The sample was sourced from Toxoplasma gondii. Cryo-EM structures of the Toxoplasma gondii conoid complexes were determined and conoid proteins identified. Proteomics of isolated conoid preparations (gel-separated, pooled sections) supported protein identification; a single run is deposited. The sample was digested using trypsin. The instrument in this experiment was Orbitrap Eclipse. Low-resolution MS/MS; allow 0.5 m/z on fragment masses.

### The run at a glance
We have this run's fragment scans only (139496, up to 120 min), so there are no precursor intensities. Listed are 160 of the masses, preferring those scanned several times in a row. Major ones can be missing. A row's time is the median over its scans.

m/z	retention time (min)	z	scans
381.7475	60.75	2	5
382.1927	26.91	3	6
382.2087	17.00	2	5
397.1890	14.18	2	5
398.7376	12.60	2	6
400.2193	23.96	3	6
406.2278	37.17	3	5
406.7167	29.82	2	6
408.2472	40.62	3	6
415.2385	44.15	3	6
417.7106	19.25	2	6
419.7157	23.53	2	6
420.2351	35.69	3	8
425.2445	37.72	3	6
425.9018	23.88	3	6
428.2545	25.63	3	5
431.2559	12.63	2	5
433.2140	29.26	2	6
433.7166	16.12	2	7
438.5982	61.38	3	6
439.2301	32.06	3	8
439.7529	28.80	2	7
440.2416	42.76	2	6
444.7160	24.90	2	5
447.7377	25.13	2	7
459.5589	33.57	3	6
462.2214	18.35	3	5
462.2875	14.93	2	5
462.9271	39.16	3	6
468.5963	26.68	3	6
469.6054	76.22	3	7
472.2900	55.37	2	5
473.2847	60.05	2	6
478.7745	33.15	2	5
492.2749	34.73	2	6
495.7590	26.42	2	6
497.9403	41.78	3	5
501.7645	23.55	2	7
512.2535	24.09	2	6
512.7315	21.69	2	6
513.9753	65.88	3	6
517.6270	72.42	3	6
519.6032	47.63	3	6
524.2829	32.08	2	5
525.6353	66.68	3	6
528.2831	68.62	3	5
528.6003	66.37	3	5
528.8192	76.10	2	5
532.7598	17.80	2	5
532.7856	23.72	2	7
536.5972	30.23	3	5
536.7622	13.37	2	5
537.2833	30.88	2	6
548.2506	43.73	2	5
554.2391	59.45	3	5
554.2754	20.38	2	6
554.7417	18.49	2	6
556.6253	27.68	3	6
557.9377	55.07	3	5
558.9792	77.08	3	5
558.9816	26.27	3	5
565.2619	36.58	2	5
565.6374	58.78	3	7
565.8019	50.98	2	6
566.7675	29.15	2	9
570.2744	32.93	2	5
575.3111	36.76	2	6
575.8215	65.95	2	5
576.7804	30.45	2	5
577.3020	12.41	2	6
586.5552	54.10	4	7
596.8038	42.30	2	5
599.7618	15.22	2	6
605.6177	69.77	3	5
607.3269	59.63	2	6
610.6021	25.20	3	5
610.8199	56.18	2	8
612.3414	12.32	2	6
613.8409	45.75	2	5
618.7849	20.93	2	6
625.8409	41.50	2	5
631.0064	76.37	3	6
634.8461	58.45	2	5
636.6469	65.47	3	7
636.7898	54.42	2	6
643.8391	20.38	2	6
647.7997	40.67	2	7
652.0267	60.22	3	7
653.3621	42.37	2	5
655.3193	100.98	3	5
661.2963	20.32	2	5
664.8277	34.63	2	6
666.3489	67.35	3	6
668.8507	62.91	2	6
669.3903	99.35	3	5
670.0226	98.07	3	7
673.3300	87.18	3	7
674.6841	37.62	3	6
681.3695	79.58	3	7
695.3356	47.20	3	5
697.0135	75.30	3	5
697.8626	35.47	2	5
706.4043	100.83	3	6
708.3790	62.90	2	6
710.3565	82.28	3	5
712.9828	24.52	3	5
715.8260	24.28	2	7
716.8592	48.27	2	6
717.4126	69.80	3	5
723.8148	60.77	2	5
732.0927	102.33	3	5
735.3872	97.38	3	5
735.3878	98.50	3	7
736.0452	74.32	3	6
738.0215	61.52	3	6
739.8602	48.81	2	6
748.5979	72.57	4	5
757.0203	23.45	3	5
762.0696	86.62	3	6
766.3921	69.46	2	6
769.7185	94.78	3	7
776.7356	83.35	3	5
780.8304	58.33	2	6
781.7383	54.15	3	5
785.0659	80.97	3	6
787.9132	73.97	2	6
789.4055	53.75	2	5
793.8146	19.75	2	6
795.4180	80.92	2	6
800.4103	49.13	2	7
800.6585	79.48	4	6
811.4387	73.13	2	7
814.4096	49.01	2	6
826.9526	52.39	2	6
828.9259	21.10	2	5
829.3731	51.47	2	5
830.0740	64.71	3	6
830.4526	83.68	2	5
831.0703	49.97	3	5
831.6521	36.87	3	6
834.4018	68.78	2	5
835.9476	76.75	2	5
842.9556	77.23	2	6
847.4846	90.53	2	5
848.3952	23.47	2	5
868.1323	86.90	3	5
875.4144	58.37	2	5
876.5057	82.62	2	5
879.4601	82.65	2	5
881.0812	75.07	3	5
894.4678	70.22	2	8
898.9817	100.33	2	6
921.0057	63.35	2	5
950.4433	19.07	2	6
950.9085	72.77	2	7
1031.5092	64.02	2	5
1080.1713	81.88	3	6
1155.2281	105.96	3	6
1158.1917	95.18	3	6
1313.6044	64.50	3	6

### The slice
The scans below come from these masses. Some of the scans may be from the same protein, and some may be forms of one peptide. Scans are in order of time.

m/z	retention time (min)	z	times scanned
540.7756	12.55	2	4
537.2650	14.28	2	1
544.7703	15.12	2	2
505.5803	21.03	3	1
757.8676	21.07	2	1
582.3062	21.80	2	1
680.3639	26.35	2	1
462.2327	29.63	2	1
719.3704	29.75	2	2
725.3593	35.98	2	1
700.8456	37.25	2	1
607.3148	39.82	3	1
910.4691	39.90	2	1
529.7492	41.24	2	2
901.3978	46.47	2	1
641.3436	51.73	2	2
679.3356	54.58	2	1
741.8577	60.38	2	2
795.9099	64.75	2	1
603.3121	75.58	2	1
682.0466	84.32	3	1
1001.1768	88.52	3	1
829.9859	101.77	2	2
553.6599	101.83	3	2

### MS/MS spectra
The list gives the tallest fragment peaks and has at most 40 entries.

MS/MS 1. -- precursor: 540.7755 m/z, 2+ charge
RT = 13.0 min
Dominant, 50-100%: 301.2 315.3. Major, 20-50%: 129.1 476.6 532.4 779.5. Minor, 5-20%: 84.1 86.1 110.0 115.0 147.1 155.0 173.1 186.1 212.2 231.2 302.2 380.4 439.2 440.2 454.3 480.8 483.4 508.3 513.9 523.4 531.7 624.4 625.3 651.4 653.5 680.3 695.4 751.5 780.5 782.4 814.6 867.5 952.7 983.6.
Peak identities: 155.0: b(2) | 212.2: b(3) | 439.2: b(6)-H2O | 483.4: y(11)-H2O++ | 531.7: precursor-H2O++ | 624.4: y(6) | 625.3: y(6) 13C | 695.4: y(7) | 782.4: y(8) | 983.6: y(11)
Leading candidate: PGGSSAPSPAPR
How sure: almost certain
Protein: Serine-rich adhesin platelets domain-containing (TGME49_310970, S8EYB9)

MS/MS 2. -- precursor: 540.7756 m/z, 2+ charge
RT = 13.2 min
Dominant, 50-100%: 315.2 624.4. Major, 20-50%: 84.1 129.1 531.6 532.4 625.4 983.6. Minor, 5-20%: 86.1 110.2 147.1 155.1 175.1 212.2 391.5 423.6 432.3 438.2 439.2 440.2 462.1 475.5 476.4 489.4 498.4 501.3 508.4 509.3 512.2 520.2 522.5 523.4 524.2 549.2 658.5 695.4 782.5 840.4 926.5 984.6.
Same precursor as scan 1 and at about the same time. Recurring here: scan 1's b(2), b(3), y(6), y(7), y(8) and y(11).
Peak identities: 155.1: b(2) | 175.1: y(1) | 212.2: b(3) | 439.2: b(6)-H2O | 624.4: y(6) | 625.4: y(6) 13C | 695.4: y(7) | 782.5: y(8) | 926.5: y(10) | 983.6: y(11) | 984.6: y(11) 13C
Leading candidate: PGGSSAPSPAPR
How sure: almost certain
Protein: Serine-rich adhesin platelets domain-containing (TGME49_310970, S8EYB9)

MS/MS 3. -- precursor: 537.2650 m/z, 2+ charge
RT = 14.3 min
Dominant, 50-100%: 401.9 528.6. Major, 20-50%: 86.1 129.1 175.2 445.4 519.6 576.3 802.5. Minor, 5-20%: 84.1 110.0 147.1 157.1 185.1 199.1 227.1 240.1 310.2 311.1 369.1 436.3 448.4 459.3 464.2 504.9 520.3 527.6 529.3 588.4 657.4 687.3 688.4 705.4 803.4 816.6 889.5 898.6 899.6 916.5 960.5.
Peak identities: 157.1: y(1)-H2O or a(2) | 175.2: y(1) | 185.1: b(2) | 369.1: b(4) | 401.9: y(8)++ | 445.4: y(9)++ | 448.4: y(4) | 528.6: precursor-H2O++ | 576.3: y(6) | 687.3: y(7)-H2O | 705.4: y(7) | 802.5: y(8) | 889.5: y(9) | 960.5: y(10)
Leading candidate: IASPEGASGER
How sure: almost certain
Protein: a variant or close relative of Serine-rich adhesin platelets domain-containing (TGME49_310970, S8EYB9)

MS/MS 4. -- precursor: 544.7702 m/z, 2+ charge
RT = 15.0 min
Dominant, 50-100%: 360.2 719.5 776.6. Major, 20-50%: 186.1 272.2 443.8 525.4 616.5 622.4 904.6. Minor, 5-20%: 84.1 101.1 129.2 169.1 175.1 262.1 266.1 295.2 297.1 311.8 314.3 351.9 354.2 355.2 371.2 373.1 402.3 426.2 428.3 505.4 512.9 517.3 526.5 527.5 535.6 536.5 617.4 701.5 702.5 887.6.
Peak identities: 169.1: b(2)-H2O | 175.1: y(1) | 262.1: y(2) | 360.2: a(5) | 505.4: y(5) | 535.6: precursor-H2O++ | 701.5: y(7)
Leading candidate: EGGSGPVGSVSR
How sure: highly likely
Protein: Serine-rich adhesin platelets domain-containing (TGME49_310970, S8EYB9)

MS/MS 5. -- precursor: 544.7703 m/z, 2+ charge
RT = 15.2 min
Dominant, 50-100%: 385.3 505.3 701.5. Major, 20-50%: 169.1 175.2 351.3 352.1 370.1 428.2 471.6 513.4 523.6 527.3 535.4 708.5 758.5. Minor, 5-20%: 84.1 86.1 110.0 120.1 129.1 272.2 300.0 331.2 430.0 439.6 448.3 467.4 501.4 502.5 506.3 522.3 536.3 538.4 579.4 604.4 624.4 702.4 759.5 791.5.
Same precursor as scan 4 and at about the same time. Recurring here: that scan's y(1), y(5) and y(7).
Peak identities: 169.1: b(2)-H2O | 175.2: y(1) | 331.2: b(4) | 351.3: y(7)++ | 370.1: b(5)-H2O | 448.3: y(4) | 505.3: y(5) | 506.3: y(5) 13C | 604.4: y(6) | 701.5: y(7) | 702.4: y(7) 13C | 758.5: y(8) | 759.5: y(8) 13C
Leading candidate: EGGSGPVGSVSR
How sure: almost certain
Protein: Serine-rich adhesin platelets domain-containing (TGME49_310970, S8EYB9)

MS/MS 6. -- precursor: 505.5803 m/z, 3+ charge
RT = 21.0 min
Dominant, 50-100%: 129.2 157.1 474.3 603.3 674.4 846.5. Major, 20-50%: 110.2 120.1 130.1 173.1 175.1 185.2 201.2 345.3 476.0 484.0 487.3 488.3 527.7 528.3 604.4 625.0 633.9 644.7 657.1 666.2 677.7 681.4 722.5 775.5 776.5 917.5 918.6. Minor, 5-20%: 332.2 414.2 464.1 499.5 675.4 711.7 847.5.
Peak identities: 110.2: imm H | 157.1: a(2) or y(1)-H2O | 173.1: y(3)++ | 175.1: y(1) | 185.2: b(2) | 345.3: y(3) | 474.3: y(4) | 527.7: y(10)++ | 603.3: y(5) | 604.4: y(5) 13C | 666.2: y(12)++ | 674.4: y(6) | 675.4: y(6) 13C | 722.5: y(13)++ | 775.5: y(7) | 846.5: y(8) | 847.5: y(8) 13C | 917.5: y(9)
Leading candidate: ALEM(ox)HAATAEEGLR
How sure: almost certain
Protein: Serine-rich adhesin platelets domain-containing (TGME49_310970, S8EYB9)

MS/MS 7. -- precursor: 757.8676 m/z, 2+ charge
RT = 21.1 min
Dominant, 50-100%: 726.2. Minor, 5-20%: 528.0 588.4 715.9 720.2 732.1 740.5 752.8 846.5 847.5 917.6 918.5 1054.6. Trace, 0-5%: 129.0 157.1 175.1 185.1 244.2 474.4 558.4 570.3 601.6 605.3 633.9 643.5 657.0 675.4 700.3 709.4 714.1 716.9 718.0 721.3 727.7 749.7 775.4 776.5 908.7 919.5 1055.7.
The same neutral mass as scan 6, in a different charge state and at about the same time. Shared peaks include that scan's b(2), y(1), y(4), y(7), y(8), y(9) and y(10)++.
Peak identities: 175.1: y(1) | 185.1: b(2) | 474.4: y(4) | 528.0: y(10)++ | 570.3: a(5) | 601.6: y(11)++ | 740.5: b(7) | 775.4: y(7) | 846.5: y(8) | 847.5: y(8) 13C | 917.6: y(9) | 918.5: y(9) 13C | 1054.6: y(10) | 1055.7: y(10) 13C
Leading candidate: ALEM(ox)HAATAEEGLR
How sure: almost certain
Protein: Serine-rich adhesin platelets domain-containing (TGME49_310970, S8EYB9)

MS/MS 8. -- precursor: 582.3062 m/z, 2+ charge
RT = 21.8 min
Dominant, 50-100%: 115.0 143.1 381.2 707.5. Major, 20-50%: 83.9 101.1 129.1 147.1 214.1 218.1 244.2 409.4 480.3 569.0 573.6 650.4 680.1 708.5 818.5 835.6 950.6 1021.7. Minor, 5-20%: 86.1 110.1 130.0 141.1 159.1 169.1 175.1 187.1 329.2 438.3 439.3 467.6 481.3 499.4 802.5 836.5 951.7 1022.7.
Peak identities: 86.1: imm L/I | 115.0: a(2) | 129.1: y(1)-H2O | 143.1: b(2) | 147.1: y(1) | 214.1: b(3) | 218.1: y(2) | 329.2: b(4) | 381.2: y(3) | 480.3: y(4) | 481.3: y(4) 13C | 573.6: precursor-H2O++ | 650.4: y(6) | 707.5: y(7) | 708.5: y(7) 13C | 835.6: y(8) | 836.5: y(8) 13C | 950.6: y(9) | 951.7: y(9) 13C | 1021.7: y(10) | 1022.7: y(10) 13C
Leading candidate: AAADQGGIVYAK
How sure: almost certain
Protein: Serine-rich adhesin platelets domain-containing (TGME49_310970, S8EYB9)

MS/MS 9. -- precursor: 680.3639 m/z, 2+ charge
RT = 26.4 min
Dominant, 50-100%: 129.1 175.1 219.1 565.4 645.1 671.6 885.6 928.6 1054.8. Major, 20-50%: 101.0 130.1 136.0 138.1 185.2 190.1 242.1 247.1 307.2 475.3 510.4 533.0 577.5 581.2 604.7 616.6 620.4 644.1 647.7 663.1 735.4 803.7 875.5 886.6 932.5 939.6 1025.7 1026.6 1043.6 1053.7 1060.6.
Peak identities: 101.0: a(2) | 129.1: b(2) | 136.0: imm Y | 242.1: b(3) | 307.2: y(2) | 475.3: y(4) | 616.6: y(10)++ | 645.1: y(11)++ | 671.6: precursor-H2O++ | 885.6: b(8) | 886.6: b(8) 13C | 1025.7: a(10) | 1053.7: b(10)
Leading candidate: AGLLYRPNPAC(cam)K
How sure: highly likely
Protein: Serine-rich adhesin platelets domain-containing (TGME49_310970, S8EYB9)

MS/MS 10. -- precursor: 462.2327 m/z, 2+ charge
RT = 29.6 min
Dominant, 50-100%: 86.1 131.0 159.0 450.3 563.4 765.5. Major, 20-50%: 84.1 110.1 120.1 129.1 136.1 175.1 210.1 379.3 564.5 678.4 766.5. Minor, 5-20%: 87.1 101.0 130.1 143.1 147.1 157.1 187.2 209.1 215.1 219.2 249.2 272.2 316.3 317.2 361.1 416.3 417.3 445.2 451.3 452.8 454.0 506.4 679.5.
Peak identities: 86.1: imm L/I | 120.1: imm F | 131.0: a(2) | 157.1: y(1)-H2O | 159.0: b(2) | 175.1: y(1) | 215.1: y(2)-NH3 | 361.1: b(4) | 379.3: y(3) | 450.3: y(4) | 451.3: y(4) 13C | 563.4: y(5) | 564.5: y(5) 13C | 678.4: y(6) | 679.5: y(6) 13C | 765.5: y(7) | 766.5: y(7) 13C
Leading candidate: SASDLAFGR
How sure: almost certain
Protein: Serine-rich adhesin platelets domain-containing (TGME49_310970, S8EYB9)

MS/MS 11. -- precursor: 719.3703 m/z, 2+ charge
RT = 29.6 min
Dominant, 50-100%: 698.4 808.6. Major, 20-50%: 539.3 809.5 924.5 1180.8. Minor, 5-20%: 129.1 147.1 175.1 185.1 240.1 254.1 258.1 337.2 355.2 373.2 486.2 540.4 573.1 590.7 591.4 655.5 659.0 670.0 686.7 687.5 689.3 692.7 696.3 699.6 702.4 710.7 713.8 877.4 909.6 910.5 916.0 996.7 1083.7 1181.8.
Peak identities: 175.1: y(1) | 240.1: b(2)-H2O | 258.1: b(2) | 337.2: b(3)-H2O | 355.2: b(3) | 539.3: y(5) | 540.4: y(5) 13C | 590.7: y(12)++ | 808.6: y(8) | 809.5: y(8) 13C | 909.6: y(9) | 910.5: y(9) 13C | 996.7: y(10) | 1083.7: y(11) | 1180.8: y(12) | 1181.8: y(12) 13C
Leading candidate: EQPSSTPATPPGIR
How sure: almost certain
Protein: Serine-rich adhesin platelets domain-containing (TGME49_310970, S8EYB9)

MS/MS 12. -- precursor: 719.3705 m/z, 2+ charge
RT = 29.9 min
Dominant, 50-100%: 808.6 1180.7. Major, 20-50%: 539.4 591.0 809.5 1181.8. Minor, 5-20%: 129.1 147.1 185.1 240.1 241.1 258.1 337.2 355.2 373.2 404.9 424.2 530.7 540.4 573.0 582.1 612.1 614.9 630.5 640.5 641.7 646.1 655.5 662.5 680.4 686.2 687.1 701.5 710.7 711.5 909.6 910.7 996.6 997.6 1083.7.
The same precursor as scan 11 and at about the same time. The peaks in common include that scan's b(3), y(5), y(8), y(9), y(10), y(11), y(12) and y(12)++.
Peak identities: 240.1: b(2)-H2O | 258.1: b(2) | 337.2: b(3)-H2O | 355.2: b(3) | 404.9: y(8)++ | 424.2: b(4)-H2O | 539.4: y(5) | 540.4: y(5) 13C | 582.1: y(12)-H2O++ | 591.0: y(12)++ | 630.5: b(6) | 640.5: y(6) | 641.7: y(6) 13C | 646.1: y(13)-H2O++ | 710.7: precursor-H2O++ | 808.6: y(8) | 809.5: y(8) 13C | 909.6: y(9) | 910.7: y(9) 13C | 996.6: y(10) | 997.6: y(10) 13C | 1083.7: y(11) | 1180.7: y(12) | 1181.8: y(12) 13C
Leading candidate: EQPSSTPATPPGIR
How sure: almost certain
Protein: Serine-rich adhesin platelets domain-containing (TGME49_310970, S8EYB9)

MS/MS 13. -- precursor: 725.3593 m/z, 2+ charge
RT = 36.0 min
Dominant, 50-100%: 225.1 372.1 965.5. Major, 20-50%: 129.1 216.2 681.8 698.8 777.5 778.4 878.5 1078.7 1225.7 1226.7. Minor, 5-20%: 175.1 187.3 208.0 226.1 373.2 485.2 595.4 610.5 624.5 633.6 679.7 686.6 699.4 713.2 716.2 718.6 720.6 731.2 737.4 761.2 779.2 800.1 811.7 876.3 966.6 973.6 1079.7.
Peak identities: 175.1: y(1) | 225.1: b(2) | 372.1: b(3) | 373.2: b(3) 13C | 485.2: b(4) | 681.8: y(12)++ | 716.2: precursor-H2O++ | 777.5: y(7) | 778.4: y(7) 13C | 878.5: y(8) | 965.5: y(9) | 966.6: y(9) 13C | 1078.7: y(10) | 1079.7: y(10) 13C | 1225.7: y(11) | 1226.7: y(11) 13C
Leading candidate: SHFLSTPTSPYGR
How sure: almost certain
Protein: Serine-rich adhesin platelets domain-containing (TGME49_310970, S8EYB9)

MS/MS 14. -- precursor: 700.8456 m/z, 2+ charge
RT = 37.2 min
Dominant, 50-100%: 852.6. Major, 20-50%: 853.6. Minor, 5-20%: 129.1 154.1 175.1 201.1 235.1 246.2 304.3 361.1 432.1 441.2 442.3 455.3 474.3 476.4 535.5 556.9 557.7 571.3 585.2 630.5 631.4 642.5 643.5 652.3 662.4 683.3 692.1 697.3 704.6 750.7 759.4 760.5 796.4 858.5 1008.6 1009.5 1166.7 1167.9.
Peak identities: 175.1: y(1) | 235.1: b(2) | 304.3: b(3)-H2O | 432.1: b(5)-H2O | 476.4: y(9)++ | 642.5: y(6) | 643.5: y(6) 13C | 692.1: precursor-H2O++ | 759.4: b(8) | 852.6: y(8) | 853.6: y(8) 13C | 1008.6: y(10) | 1009.5: y(10) 13C | 1166.7: y(12) | 1167.9: y(12) 13C
Leading candidate: SM(ox)SAGVPLPGESPR
How sure: highly likely
Protein: Serine-rich adhesin platelets domain-containing (TGME49_310970, S8EYB9)

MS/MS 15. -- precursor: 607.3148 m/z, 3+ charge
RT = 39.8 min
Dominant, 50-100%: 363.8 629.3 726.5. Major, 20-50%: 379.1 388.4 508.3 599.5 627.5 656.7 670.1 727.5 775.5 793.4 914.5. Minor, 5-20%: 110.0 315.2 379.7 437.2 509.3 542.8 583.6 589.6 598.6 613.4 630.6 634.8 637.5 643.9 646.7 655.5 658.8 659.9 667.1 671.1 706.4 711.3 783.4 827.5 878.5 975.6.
Peak identities: 315.2: y(3)-H2O or y(7)++ | 363.8: y(8)++ | 437.2: b(4) | 508.3: b(5) | 509.3: b(5) 13C | 599.5: y(13)-H2O++ | 629.3: y(7) | 706.4: b(7) | 726.5: y(8) | 727.5: y(8) 13C | 775.5: b(8)-H2O | 793.4: b(8) | 827.5: y(9) | 914.5: y(10)
Leading candidate: HADLAPTSLSTPPGAASAR
How sure: highly likely
Protein: Serine-rich adhesin platelets domain-containing (TGME49_310970, S8EYB9)

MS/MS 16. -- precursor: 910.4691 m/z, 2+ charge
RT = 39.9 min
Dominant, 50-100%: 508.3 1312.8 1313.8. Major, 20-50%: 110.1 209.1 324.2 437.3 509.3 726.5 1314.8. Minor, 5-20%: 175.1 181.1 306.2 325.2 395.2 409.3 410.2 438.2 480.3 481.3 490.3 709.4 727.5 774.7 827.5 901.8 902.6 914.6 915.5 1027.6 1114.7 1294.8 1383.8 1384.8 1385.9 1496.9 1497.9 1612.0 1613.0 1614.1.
Same neutral mass as scan 15, at another charge and at about the same time. The peaks in common include that scan's b(4), b(5), y(8), y(9) and y(10).
Peak identities: 175.1: y(1) | 181.1: a(2) | 209.1: b(2) | 306.2: b(3)-H2O | 324.2: b(3) | 409.3: a(4) | 437.3: b(4) | 438.2: b(4) 13C | 480.3: a(5) | 490.3: b(5)-H2O | 508.3: b(5) | 509.3: b(5) 13C | 709.4: y(8)-NH3 | 726.5: y(8) | 727.5: y(8) 13C | 827.5: y(9) | 901.8: precursor-H2O++ | 914.6: y(10) | 915.5: y(10) 13C | 1027.6: y(11) | 1114.7: y(12) | 1294.8: y(14)-H2O | 1312.8: y(14) | 1313.8: y(14) 13C | 1383.8: y(15) | 1384.8: y(15) 13C | 1496.9: y(16) | 1612.0: y(17) | 1613.0: y(17) 13C
Leading candidate: HADLAPTSLSTPPGAASAR
How sure: almost certain
Protein: Serine-rich adhesin platelets domain-containing (TGME49_310970, S8EYB9)

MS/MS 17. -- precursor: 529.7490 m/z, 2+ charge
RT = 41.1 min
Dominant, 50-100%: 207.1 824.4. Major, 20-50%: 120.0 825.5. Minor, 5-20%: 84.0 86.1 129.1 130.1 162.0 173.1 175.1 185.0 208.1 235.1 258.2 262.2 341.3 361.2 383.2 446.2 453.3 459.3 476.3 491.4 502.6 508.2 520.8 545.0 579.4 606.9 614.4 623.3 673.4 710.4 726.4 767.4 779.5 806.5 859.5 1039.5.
Peak identities: 120.0: imm F | 175.1: y(1) | 207.1: a(2) | 235.1: b(2) | 262.2: y(2) | 361.2: y(3) | 459.3: y(4)-NH3 | 476.3: y(4) | 520.8: precursor-H2O++ | 623.3: y(5) | 710.4: y(6) | 767.4: y(7) | 779.5: b(8)-H2O | 806.5: y(8)-H2O | 824.4: y(8) | 825.5: y(8) 13C
Leading candidate: SFGGSFDVSR
How sure: almost certain
Protein: Serine-rich adhesin platelets domain-containing (TGME49_310970, S8EYB9)

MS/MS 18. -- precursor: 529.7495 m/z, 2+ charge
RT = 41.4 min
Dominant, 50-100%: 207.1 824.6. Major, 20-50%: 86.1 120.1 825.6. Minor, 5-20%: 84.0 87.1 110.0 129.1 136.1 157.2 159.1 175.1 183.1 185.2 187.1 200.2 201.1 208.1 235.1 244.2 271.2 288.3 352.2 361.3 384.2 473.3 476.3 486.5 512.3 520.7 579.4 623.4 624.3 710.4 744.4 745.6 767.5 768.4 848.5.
The same precursor as scan 17 and at about the same time. Recurring here: scan 17's b(2), y(1), y(3), y(4), y(5), y(6), y(7) and y(8).
Peak identities: 120.1: imm F | 157.2: y(1)-H2O | 175.1: y(1) | 207.1: a(2) | 235.1: b(2) | 244.2: y(2)-H2O | 361.3: y(3) | 384.2: y(7)++ | 476.3: y(4) | 486.5: y(9)++ | 520.7: precursor-H2O++ | 623.4: y(5) | 710.4: y(6) | 767.5: y(7) | 824.6: y(8) | 825.6: y(8) 13C
Leading candidate: SFGGSFDVSR
How sure: almost certain
Protein: Serine-rich adhesin platelets domain-containing (TGME49_310970, S8EYB9)

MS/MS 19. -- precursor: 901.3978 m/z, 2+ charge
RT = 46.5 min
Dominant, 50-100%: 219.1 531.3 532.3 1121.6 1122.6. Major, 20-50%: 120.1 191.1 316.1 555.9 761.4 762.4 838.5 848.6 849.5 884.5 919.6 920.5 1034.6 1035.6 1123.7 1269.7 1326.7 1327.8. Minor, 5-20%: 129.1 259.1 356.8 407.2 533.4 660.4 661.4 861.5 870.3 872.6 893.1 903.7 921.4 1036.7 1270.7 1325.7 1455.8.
Peak identities: 120.1: imm F | 191.1: a(2) | 219.1: b(2) | 531.3: y(5) | 660.4: y(6) | 761.4: y(7) | 848.6: y(8) | 919.6: y(9) | 1034.6: y(10) | 1121.6: y(11) | 1325.7: y(13)
Leading candidate: AFEEGFSDASTEPTTGR
How sure: almost certain
Protein: Serine-rich adhesin platelets domain-containing (TGME49_310970, S8EYB9)

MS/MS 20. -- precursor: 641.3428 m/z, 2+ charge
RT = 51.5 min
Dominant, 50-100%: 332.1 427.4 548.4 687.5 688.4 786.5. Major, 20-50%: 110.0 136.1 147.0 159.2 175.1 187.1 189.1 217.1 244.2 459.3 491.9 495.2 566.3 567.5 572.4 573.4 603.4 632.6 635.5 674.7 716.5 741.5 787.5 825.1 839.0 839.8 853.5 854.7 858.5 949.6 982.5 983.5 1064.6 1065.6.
Peak identities: 110.0: imm H | 159.2: a(2) | 175.1: y(1) | 187.1: b(2) | 427.4: y(7)++ | 491.9: y(8)++ | 548.4: y(9)++ | 566.3: b(5) | 603.4: y(5) | 632.6: precursor-H2O++ | 716.5: y(6) | 853.5: y(7) | 854.7: y(7) 13C | 982.5: y(8) | 983.5: y(8) 13C
Leading candidate: SVLEHIDEIAR
How sure: almost certain
Protein: Serine-rich adhesin platelets domain-containing (TGME49_310970, S8EYB9)

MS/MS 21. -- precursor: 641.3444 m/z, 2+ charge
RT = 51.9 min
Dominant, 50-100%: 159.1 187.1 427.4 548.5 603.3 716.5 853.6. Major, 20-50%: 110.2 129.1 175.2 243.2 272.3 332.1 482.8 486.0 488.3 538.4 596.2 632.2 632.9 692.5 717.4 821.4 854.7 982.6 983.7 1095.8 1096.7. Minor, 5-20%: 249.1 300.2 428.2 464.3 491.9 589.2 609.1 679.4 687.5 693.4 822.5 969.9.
The same precursor as scan 20 and at about the same time. Shared peaks include scan 20's y(1), y(5), y(6), y(7), y(7)++, y(8), y(8)++ and y(9)++.
Peak identities: 110.2: imm H | 159.1: a(2) | 175.2: y(1) | 187.1: b(2) | 272.3: a(3) | 300.2: b(3) | 427.4: y(7)++ | 482.8: y(8)-H2O++ | 488.3: y(4) | 491.9: y(8)++ | 538.4: a(5) | 548.5: y(9)++ | 603.3: y(5) | 632.2: precursor-H2O++ | 679.4: b(6) | 716.5: y(6) | 717.4: y(6) 13C | 853.6: y(7) | 854.7: y(7) 13C | 982.6: y(8) | 983.7: y(8) 13C | 1095.8: y(9) | 1096.7: y(9) 13C
Leading candidate: SVLEHIDEIAR
How sure: almost certain
Protein: Serine-rich adhesin platelets domain-containing (TGME49_310970, S8EYB9)

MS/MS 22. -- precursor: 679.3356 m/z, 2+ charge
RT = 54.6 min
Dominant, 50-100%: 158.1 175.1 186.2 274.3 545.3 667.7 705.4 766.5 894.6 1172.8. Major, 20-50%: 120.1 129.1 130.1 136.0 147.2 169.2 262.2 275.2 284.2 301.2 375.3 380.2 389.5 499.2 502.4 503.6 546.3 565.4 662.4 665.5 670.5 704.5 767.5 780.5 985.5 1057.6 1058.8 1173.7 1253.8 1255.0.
Peak identities: 129.1: y(1)-H2O | 136.0: imm Y | 147.2: y(1) | 158.1: a(2) | 169.2: b(2)-NH3 | 186.2: b(2) | 284.2: b(3)-NH3 | 301.2: b(3) | 389.5: y(3) | 502.4: y(4) | 665.5: y(5) | 670.5: precursor-H2O++ | 766.5: y(6) | 767.5: y(6) 13C | 894.6: y(7) | 1057.6: y(8) | 1172.8: y(9) | 1173.7: y(9) 13C
Leading candidate: NADYQTYLLEK
How sure: almost certain
Protein: Serine-rich adhesin platelets domain-containing (TGME49_310970, S8EYB9)

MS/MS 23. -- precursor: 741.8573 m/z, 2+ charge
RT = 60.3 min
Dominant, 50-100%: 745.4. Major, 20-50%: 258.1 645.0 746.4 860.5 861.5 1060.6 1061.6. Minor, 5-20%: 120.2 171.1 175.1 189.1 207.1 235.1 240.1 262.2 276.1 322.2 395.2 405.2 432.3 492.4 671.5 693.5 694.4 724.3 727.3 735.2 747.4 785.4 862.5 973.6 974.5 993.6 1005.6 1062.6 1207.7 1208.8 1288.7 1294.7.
Peak identities: 120.2: imm F | 171.1: b(2)-H2O | 175.1: y(1) | 189.1: b(2) | 258.1: b(3)-H2O | 262.2: y(2) | 276.1: b(3) | 395.2: a(4) | 405.2: b(4)-H2O | 432.3: y(4) | 492.4: b(5)-H2O | 745.4: y(7) | 746.4: y(7) 13C | 860.5: y(8) | 861.5: y(8) 13C | 973.6: y(9) | 974.5: y(9) 13C | 1060.6: y(10) | 1061.6: y(10) 13C | 1207.7: y(11) | 1208.8: y(11) 13C | 1294.7: y(12)
Leading candidate: STSFSLDPTDAVSR
How sure: almost certain
Protein: Serine-rich adhesin platelets domain-containing (TGME49_310970, S8EYB9)

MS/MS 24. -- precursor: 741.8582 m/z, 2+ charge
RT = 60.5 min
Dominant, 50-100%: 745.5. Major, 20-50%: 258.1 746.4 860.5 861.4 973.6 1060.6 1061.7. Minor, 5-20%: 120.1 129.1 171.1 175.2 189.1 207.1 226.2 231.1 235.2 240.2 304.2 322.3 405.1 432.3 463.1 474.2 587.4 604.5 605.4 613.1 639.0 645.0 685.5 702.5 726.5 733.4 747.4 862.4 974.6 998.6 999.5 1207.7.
Same precursor as scan 23 and at about the same time. Recurring here: scan 23's b(2), y(1), y(4), y(7), y(8), y(9), y(10) and y(11).
Peak identities: 120.1: imm F | 171.1: b(2)-H2O | 175.2: y(1) | 189.1: b(2) | 258.1: b(3)-H2O | 405.1: b(4)-H2O | 432.3: y(4) | 604.5: y(11)++ | 605.4: b(6)-H2O | 639.0: y(12)-H2O++ | 745.5: y(7) | 746.4: y(7) 13C | 860.5: y(8) | 861.4: y(8) 13C | 973.6: y(9) | 974.6: y(9) 13C | 1060.6: y(10) | 1061.7: y(10) 13C | 1207.7: y(11)
Leading candidate: STSFSLDPTDAVSR
How sure: almost certain
Protein: Serine-rich adhesin platelets domain-containing (TGME49_310970, S8EYB9)

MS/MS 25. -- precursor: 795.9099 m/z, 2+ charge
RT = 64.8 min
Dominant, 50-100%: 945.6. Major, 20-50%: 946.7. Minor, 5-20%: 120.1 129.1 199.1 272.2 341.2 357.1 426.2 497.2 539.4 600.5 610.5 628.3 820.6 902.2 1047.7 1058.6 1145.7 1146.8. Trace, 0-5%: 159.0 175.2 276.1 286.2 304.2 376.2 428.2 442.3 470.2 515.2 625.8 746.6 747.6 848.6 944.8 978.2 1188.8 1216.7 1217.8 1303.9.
Peak identities: 120.1: imm F | 159.0: b(2) | 175.2: y(1) | 272.2: y(2) | 357.1: b(4)-H2O | 428.2: b(5)-H2O | 442.3: y(4) | 515.2: b(6)-H2O | 600.5: y(6) | 628.3: b(7)-H2O | 747.6: y(7) | 848.6: y(8) | 945.6: y(9) | 946.7: y(9) 13C | 1058.6: y(10) | 1145.7: y(11) | 1146.8: y(11) 13C | 1216.7: y(12) | 1217.8: y(12) 13C | 1303.9: y(13)
Leading candidate: ASESASLPTFSAAVPR
How sure: almost certain
Protein: Serine-rich adhesin platelets domain-containing (TGME49_310970, S8EYB9)

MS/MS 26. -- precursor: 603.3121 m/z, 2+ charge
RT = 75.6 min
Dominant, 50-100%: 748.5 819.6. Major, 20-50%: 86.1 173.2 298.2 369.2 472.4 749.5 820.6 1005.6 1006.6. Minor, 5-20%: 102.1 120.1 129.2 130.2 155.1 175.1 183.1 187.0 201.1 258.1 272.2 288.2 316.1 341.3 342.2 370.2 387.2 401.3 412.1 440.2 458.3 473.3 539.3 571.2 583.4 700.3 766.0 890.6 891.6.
Peak identities: 86.1: imm L/I | 102.1: a(1) | 120.1: imm F | 173.2: a(2) | 175.1: y(1) | 183.1: b(2)-H2O | 201.1: b(2) | 288.2: y(2) | 298.2: b(3)-H2O | 316.1: b(3) | 369.2: b(4)-H2O | 387.2: b(4) | 401.3: y(3) | 440.2: b(5)-H2O | 458.3: b(5) | 472.4: y(4) | 473.3: y(4) 13C | 583.4: y(5)-H2O | 748.5: y(6) | 749.5: y(6) 13C | 819.6: y(7) | 820.6: y(7) 13C | 890.6: y(8) | 891.6: y(8) 13C | 1005.6: y(9) | 1006.6: y(9) 13C
Leading candidate: EADAAFEALLR
How sure: almost certain
Protein: Serine-rich adhesin platelets domain-containing (TGME49_310970, S8EYB9)

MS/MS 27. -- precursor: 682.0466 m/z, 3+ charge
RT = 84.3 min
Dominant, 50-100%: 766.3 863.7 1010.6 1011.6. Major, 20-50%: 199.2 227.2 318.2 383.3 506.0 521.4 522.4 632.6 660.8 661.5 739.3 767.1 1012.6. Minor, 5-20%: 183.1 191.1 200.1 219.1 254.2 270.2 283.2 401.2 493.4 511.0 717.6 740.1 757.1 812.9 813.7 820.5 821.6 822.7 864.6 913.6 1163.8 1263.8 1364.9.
Peak identities: 199.2: a(2) | 227.2: b(2) | 270.2: y(2)-H2O | 383.3: b(4)-H2O | 401.2: b(4) | 506.0: y(8)++ | 511.0: y(14)+++ | 522.4: y(4) | 632.6: y(11)++ | 660.8: y(12)++ | 717.6: y(13)++ | 757.1: y(14)-H2O++ | 766.3: y(14)++ | 821.6: b(16)-H2O++ | 913.6: y(7) | 1010.6: y(8) | 1011.6: y(8) 13C | 1263.8: y(11)
Leading candidate: LLSSLPLGPGVPEFDHPLR
How sure: almost certain
Protein: Serine-rich adhesin platelets domain-containing (TGME49_310970, S8EYB9)

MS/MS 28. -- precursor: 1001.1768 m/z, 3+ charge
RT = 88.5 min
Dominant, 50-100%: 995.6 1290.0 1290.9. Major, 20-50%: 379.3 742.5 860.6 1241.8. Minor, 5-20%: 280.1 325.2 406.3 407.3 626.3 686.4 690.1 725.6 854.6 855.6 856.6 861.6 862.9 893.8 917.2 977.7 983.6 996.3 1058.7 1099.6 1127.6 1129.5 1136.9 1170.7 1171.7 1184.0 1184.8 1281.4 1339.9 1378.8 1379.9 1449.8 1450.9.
Peak identities: 325.2: b(3) | 406.3: b(4)-H2O | 690.1: y(14)++ | 725.6: y(15)++ | 742.5: y(8) | 855.6: y(9) | 856.6: y(9) 13C | 860.6: y(25)+++ | 995.6: precursor-H2O+++ | 1099.6: y(11) | 1127.6: y(22)++ | 1170.7: y(12) | 1171.7: y(12) 13C | 1241.8: y(13) | 1290.0: y(25)++ | 1378.8: y(14) | 1379.9: y(14) 13C | 1449.8: y(15) | 1450.9: y(15) 13C
Leading candidate: QPVVPNNSNVYQIVAHAAEDLGPSASAPR
How sure: highly likely
Protein: Serine-rich adhesin platelets domain-containing (TGME49_310970, S8EYB9)

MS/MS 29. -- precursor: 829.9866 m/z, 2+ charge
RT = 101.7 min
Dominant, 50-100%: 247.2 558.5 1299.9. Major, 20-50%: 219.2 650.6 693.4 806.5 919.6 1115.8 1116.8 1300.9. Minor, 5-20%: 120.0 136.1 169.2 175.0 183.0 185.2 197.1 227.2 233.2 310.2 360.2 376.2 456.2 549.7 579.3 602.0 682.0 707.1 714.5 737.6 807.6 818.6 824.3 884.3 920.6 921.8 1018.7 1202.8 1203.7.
Peak identities: 136.1: imm Y | 175.0: y(1) | 219.2: a(2) | 247.2: b(2) | 360.2: b(3) | 558.5: y(9)++ | 579.3: y(4) | 602.0: y(10)++ | 650.6: y(11)++ | 693.4: y(5) | 707.1: y(12)++ | 806.5: y(6) | 807.6: y(6) 13C | 919.6: y(7) | 920.6: y(7) 13C | 1018.7: y(8) | 1115.8: y(9) | 1116.8: y(9) 13C | 1202.8: y(10) | 1203.7: y(10) 13C | 1299.9: y(11) | 1300.9: y(11) 13C
Leading candidate: VFLPSPVLLNYLQR
How sure: almost certain
Protein: Serine-rich adhesin platelets domain-containing (TGME49_310970, S8EYB9)

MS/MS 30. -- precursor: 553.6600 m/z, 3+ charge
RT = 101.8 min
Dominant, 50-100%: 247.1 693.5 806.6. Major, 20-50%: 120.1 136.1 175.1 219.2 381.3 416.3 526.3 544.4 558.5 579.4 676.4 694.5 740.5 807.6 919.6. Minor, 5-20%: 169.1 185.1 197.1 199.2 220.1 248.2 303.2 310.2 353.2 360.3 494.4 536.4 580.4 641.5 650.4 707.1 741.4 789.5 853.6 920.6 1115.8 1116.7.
Same neutral mass as scan 29, in a different charge state and at about the same time. Shared peaks include that scan's y(4), y(5), y(6), y(7), y(9), y(9)++, y(11)++ and y(12)++.
Peak identities: 120.1: imm F | 136.1: imm Y | 175.1: y(1) | 219.2: a(2) | 247.1: b(2) | 303.2: y(2) | 360.3: b(3) | 416.3: y(3) | 526.3: b(5)-H2O | 544.4: b(5) | 558.5: y(9)++ | 579.4: y(4) | 580.4: y(4) 13C | 641.5: b(6) | 650.4: y(11)++ | 676.4: y(5)-NH3 | 693.5: y(5) | 694.5: y(5) 13C | 707.1: y(12)++ | 740.5: b(7) | 741.4: b(7) 13C | 789.5: y(6)-NH3 | 806.6: y(6) | 807.6: y(6) 13C | 853.6: b(8) | 919.6: y(7) | 920.6: y(7) 13C | 1115.8: y(9) | 1116.7: y(9) 13C
Leading candidate: VFLPSPVLLNYLQR
How sure: almost certain
Protein: Serine-rich adhesin platelets domain-containing (TGME49_310970, S8EYB9)

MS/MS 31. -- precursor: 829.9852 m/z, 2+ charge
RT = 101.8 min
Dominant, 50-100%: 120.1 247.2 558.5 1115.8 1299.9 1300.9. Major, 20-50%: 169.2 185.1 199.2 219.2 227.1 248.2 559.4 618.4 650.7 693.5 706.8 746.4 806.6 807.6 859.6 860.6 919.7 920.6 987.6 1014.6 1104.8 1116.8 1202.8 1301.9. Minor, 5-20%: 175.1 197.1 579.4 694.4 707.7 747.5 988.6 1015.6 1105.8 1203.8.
Same neutral mass as scan 30, in a different charge state and at about the same time. The peaks in common include scan 30's y(1), y(4), y(5), y(6), y(7), y(9), y(9)++ and y(11)++.
Peak identities: 120.1: imm F | 175.1: y(1) | 219.2: a(2) | 247.2: b(2) | 558.5: y(9)++ | 579.4: y(4) | 650.7: y(11)++ | 693.5: y(5) | 694.4: y(5) 13C | 806.6: y(6) | 807.6: y(6) 13C | 919.7: y(7) | 920.6: y(7) 13C | 1115.8: y(9) | 1116.8: y(9) 13C | 1202.8: y(10) | 1203.8: y(10) 13C | 1299.9: y(11) | 1300.9: y(11) 13C
Leading candidate: VFLPSPVLLNYLQR
How sure: almost certain
Protein: Serine-rich adhesin platelets domain-containing (TGME49_310970, S8EYB9)

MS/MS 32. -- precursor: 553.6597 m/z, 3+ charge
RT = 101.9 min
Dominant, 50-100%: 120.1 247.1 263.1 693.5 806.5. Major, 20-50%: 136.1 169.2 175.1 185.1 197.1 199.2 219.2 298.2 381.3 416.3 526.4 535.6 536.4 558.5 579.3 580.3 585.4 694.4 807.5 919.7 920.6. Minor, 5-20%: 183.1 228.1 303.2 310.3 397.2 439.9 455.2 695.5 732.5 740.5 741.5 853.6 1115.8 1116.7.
Same precursor as scan 30 and at about the same time. The peaks in common include that scan's y(2), y(3), y(4), y(5), y(6), y(7), y(9) and y(9)++.
Peak identities: 120.1: imm F | 136.1: imm Y | 175.1: y(1) | 219.2: a(2) | 247.1: b(2) | 303.2: y(2) | 416.3: y(3) | 526.4: b(5)-H2O | 558.5: y(9)++ | 579.3: y(4) | 693.5: y(5) | 694.4: y(5) 13C | 740.5: b(7) | 806.5: y(6) | 807.5: y(6) 13C | 853.6: b(8) | 919.7: y(7) | 920.6: y(7) 13C | 1115.8: y(9)
Leading candidate: VFLPSPVLLNYLQR
How sure: almost certain
Protein: Serine-rich adhesin platelets domain-containing (TGME49_310970, S8EYB9)

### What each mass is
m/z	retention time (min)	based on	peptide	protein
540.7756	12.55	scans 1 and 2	PGGSSAPSPAPR	Serine-rich adhesin platelets domain-containing (S8EYB9)
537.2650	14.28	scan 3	IASPEGASGER	a variant or close relative of Serine-rich adhesin platelets domain-containing (S8EYB9)
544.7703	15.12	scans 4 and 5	EGGSGPVGSVSR	Serine-rich adhesin platelets domain-containing (S8EYB9)
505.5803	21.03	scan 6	ALEM(ox)HAATAEEGLR	Serine-rich adhesin platelets domain-containing (S8EYB9)
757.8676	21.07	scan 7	ALEM(ox)HAATAEEGLR	Serine-rich adhesin platelets domain-containing (S8EYB9)
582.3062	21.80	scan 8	AAADQGGIVYAK	Serine-rich adhesin platelets domain-containing (S8EYB9)
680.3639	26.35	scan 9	AGLLYRPNPAC(cam)K	Serine-rich adhesin platelets domain-containing (S8EYB9)
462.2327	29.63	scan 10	SASDLAFGR	Serine-rich adhesin platelets domain-containing (S8EYB9)
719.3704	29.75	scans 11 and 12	EQPSSTPATPPGIR	Serine-rich adhesin platelets domain-containing (S8EYB9)
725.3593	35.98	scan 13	SHFLSTPTSPYGR	Serine-rich adhesin platelets domain-containing (S8EYB9)
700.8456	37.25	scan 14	SM(ox)SAGVPLPGESPR	Serine-rich adhesin platelets domain-containing (S8EYB9)
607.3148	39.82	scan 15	HADLAPTSLSTPPGAASAR	Serine-rich adhesin platelets domain-containing (S8EYB9)
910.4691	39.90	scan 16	HADLAPTSLSTPPGAASAR	Serine-rich adhesin platelets domain-containing (S8EYB9)
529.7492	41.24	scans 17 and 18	SFGGSFDVSR	Serine-rich adhesin platelets domain-containing (S8EYB9)
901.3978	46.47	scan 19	AFEEGFSDASTEPTTGR	Serine-rich adhesin platelets domain-containing (S8EYB9)
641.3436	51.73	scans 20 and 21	SVLEHIDEIAR	Serine-rich adhesin platelets domain-containing (S8EYB9)
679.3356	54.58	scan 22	NADYQTYLLEK	Serine-rich adhesin platelets domain-containing (S8EYB9)
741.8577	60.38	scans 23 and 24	STSFSLDPTDAVSR	Serine-rich adhesin platelets domain-containing (S8EYB9)
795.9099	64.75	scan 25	ASESASLPTFSAAVPR	Serine-rich adhesin platelets domain-containing (S8EYB9)
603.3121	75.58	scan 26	EADAAFEALLR	Serine-rich adhesin platelets domain-containing (S8EYB9)
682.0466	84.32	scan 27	LLSSLPLGPGVPEFDHPLR	Serine-rich adhesin platelets domain-containing (S8EYB9)
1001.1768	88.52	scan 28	QPVVPNNSNVYQIVAHAAEDLGPSASAPR	Serine-rich adhesin platelets domain-containing (S8EYB9)
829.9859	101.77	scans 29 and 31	VFLPSPVLLNYLQR	Serine-rich adhesin platelets domain-containing (S8EYB9)
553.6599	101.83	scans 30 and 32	VFLPSPVLLNYLQR	Serine-rich adhesin platelets domain-containing (S8EYB9)

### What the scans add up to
- Scans 1, 2, 3, 4, 5, 6, 7, 8, 9, 10, 11, 12, 13, 14, 15, 16, 17, 18, 19, 20, 21, 22, 23, 24, 25, 26, 27, 28, 29, 30, 31 and 32: 21 peptides of Serine-rich adhesin platelets domain-containing (TGME49_310970, S8EYB9) or of its close relatives.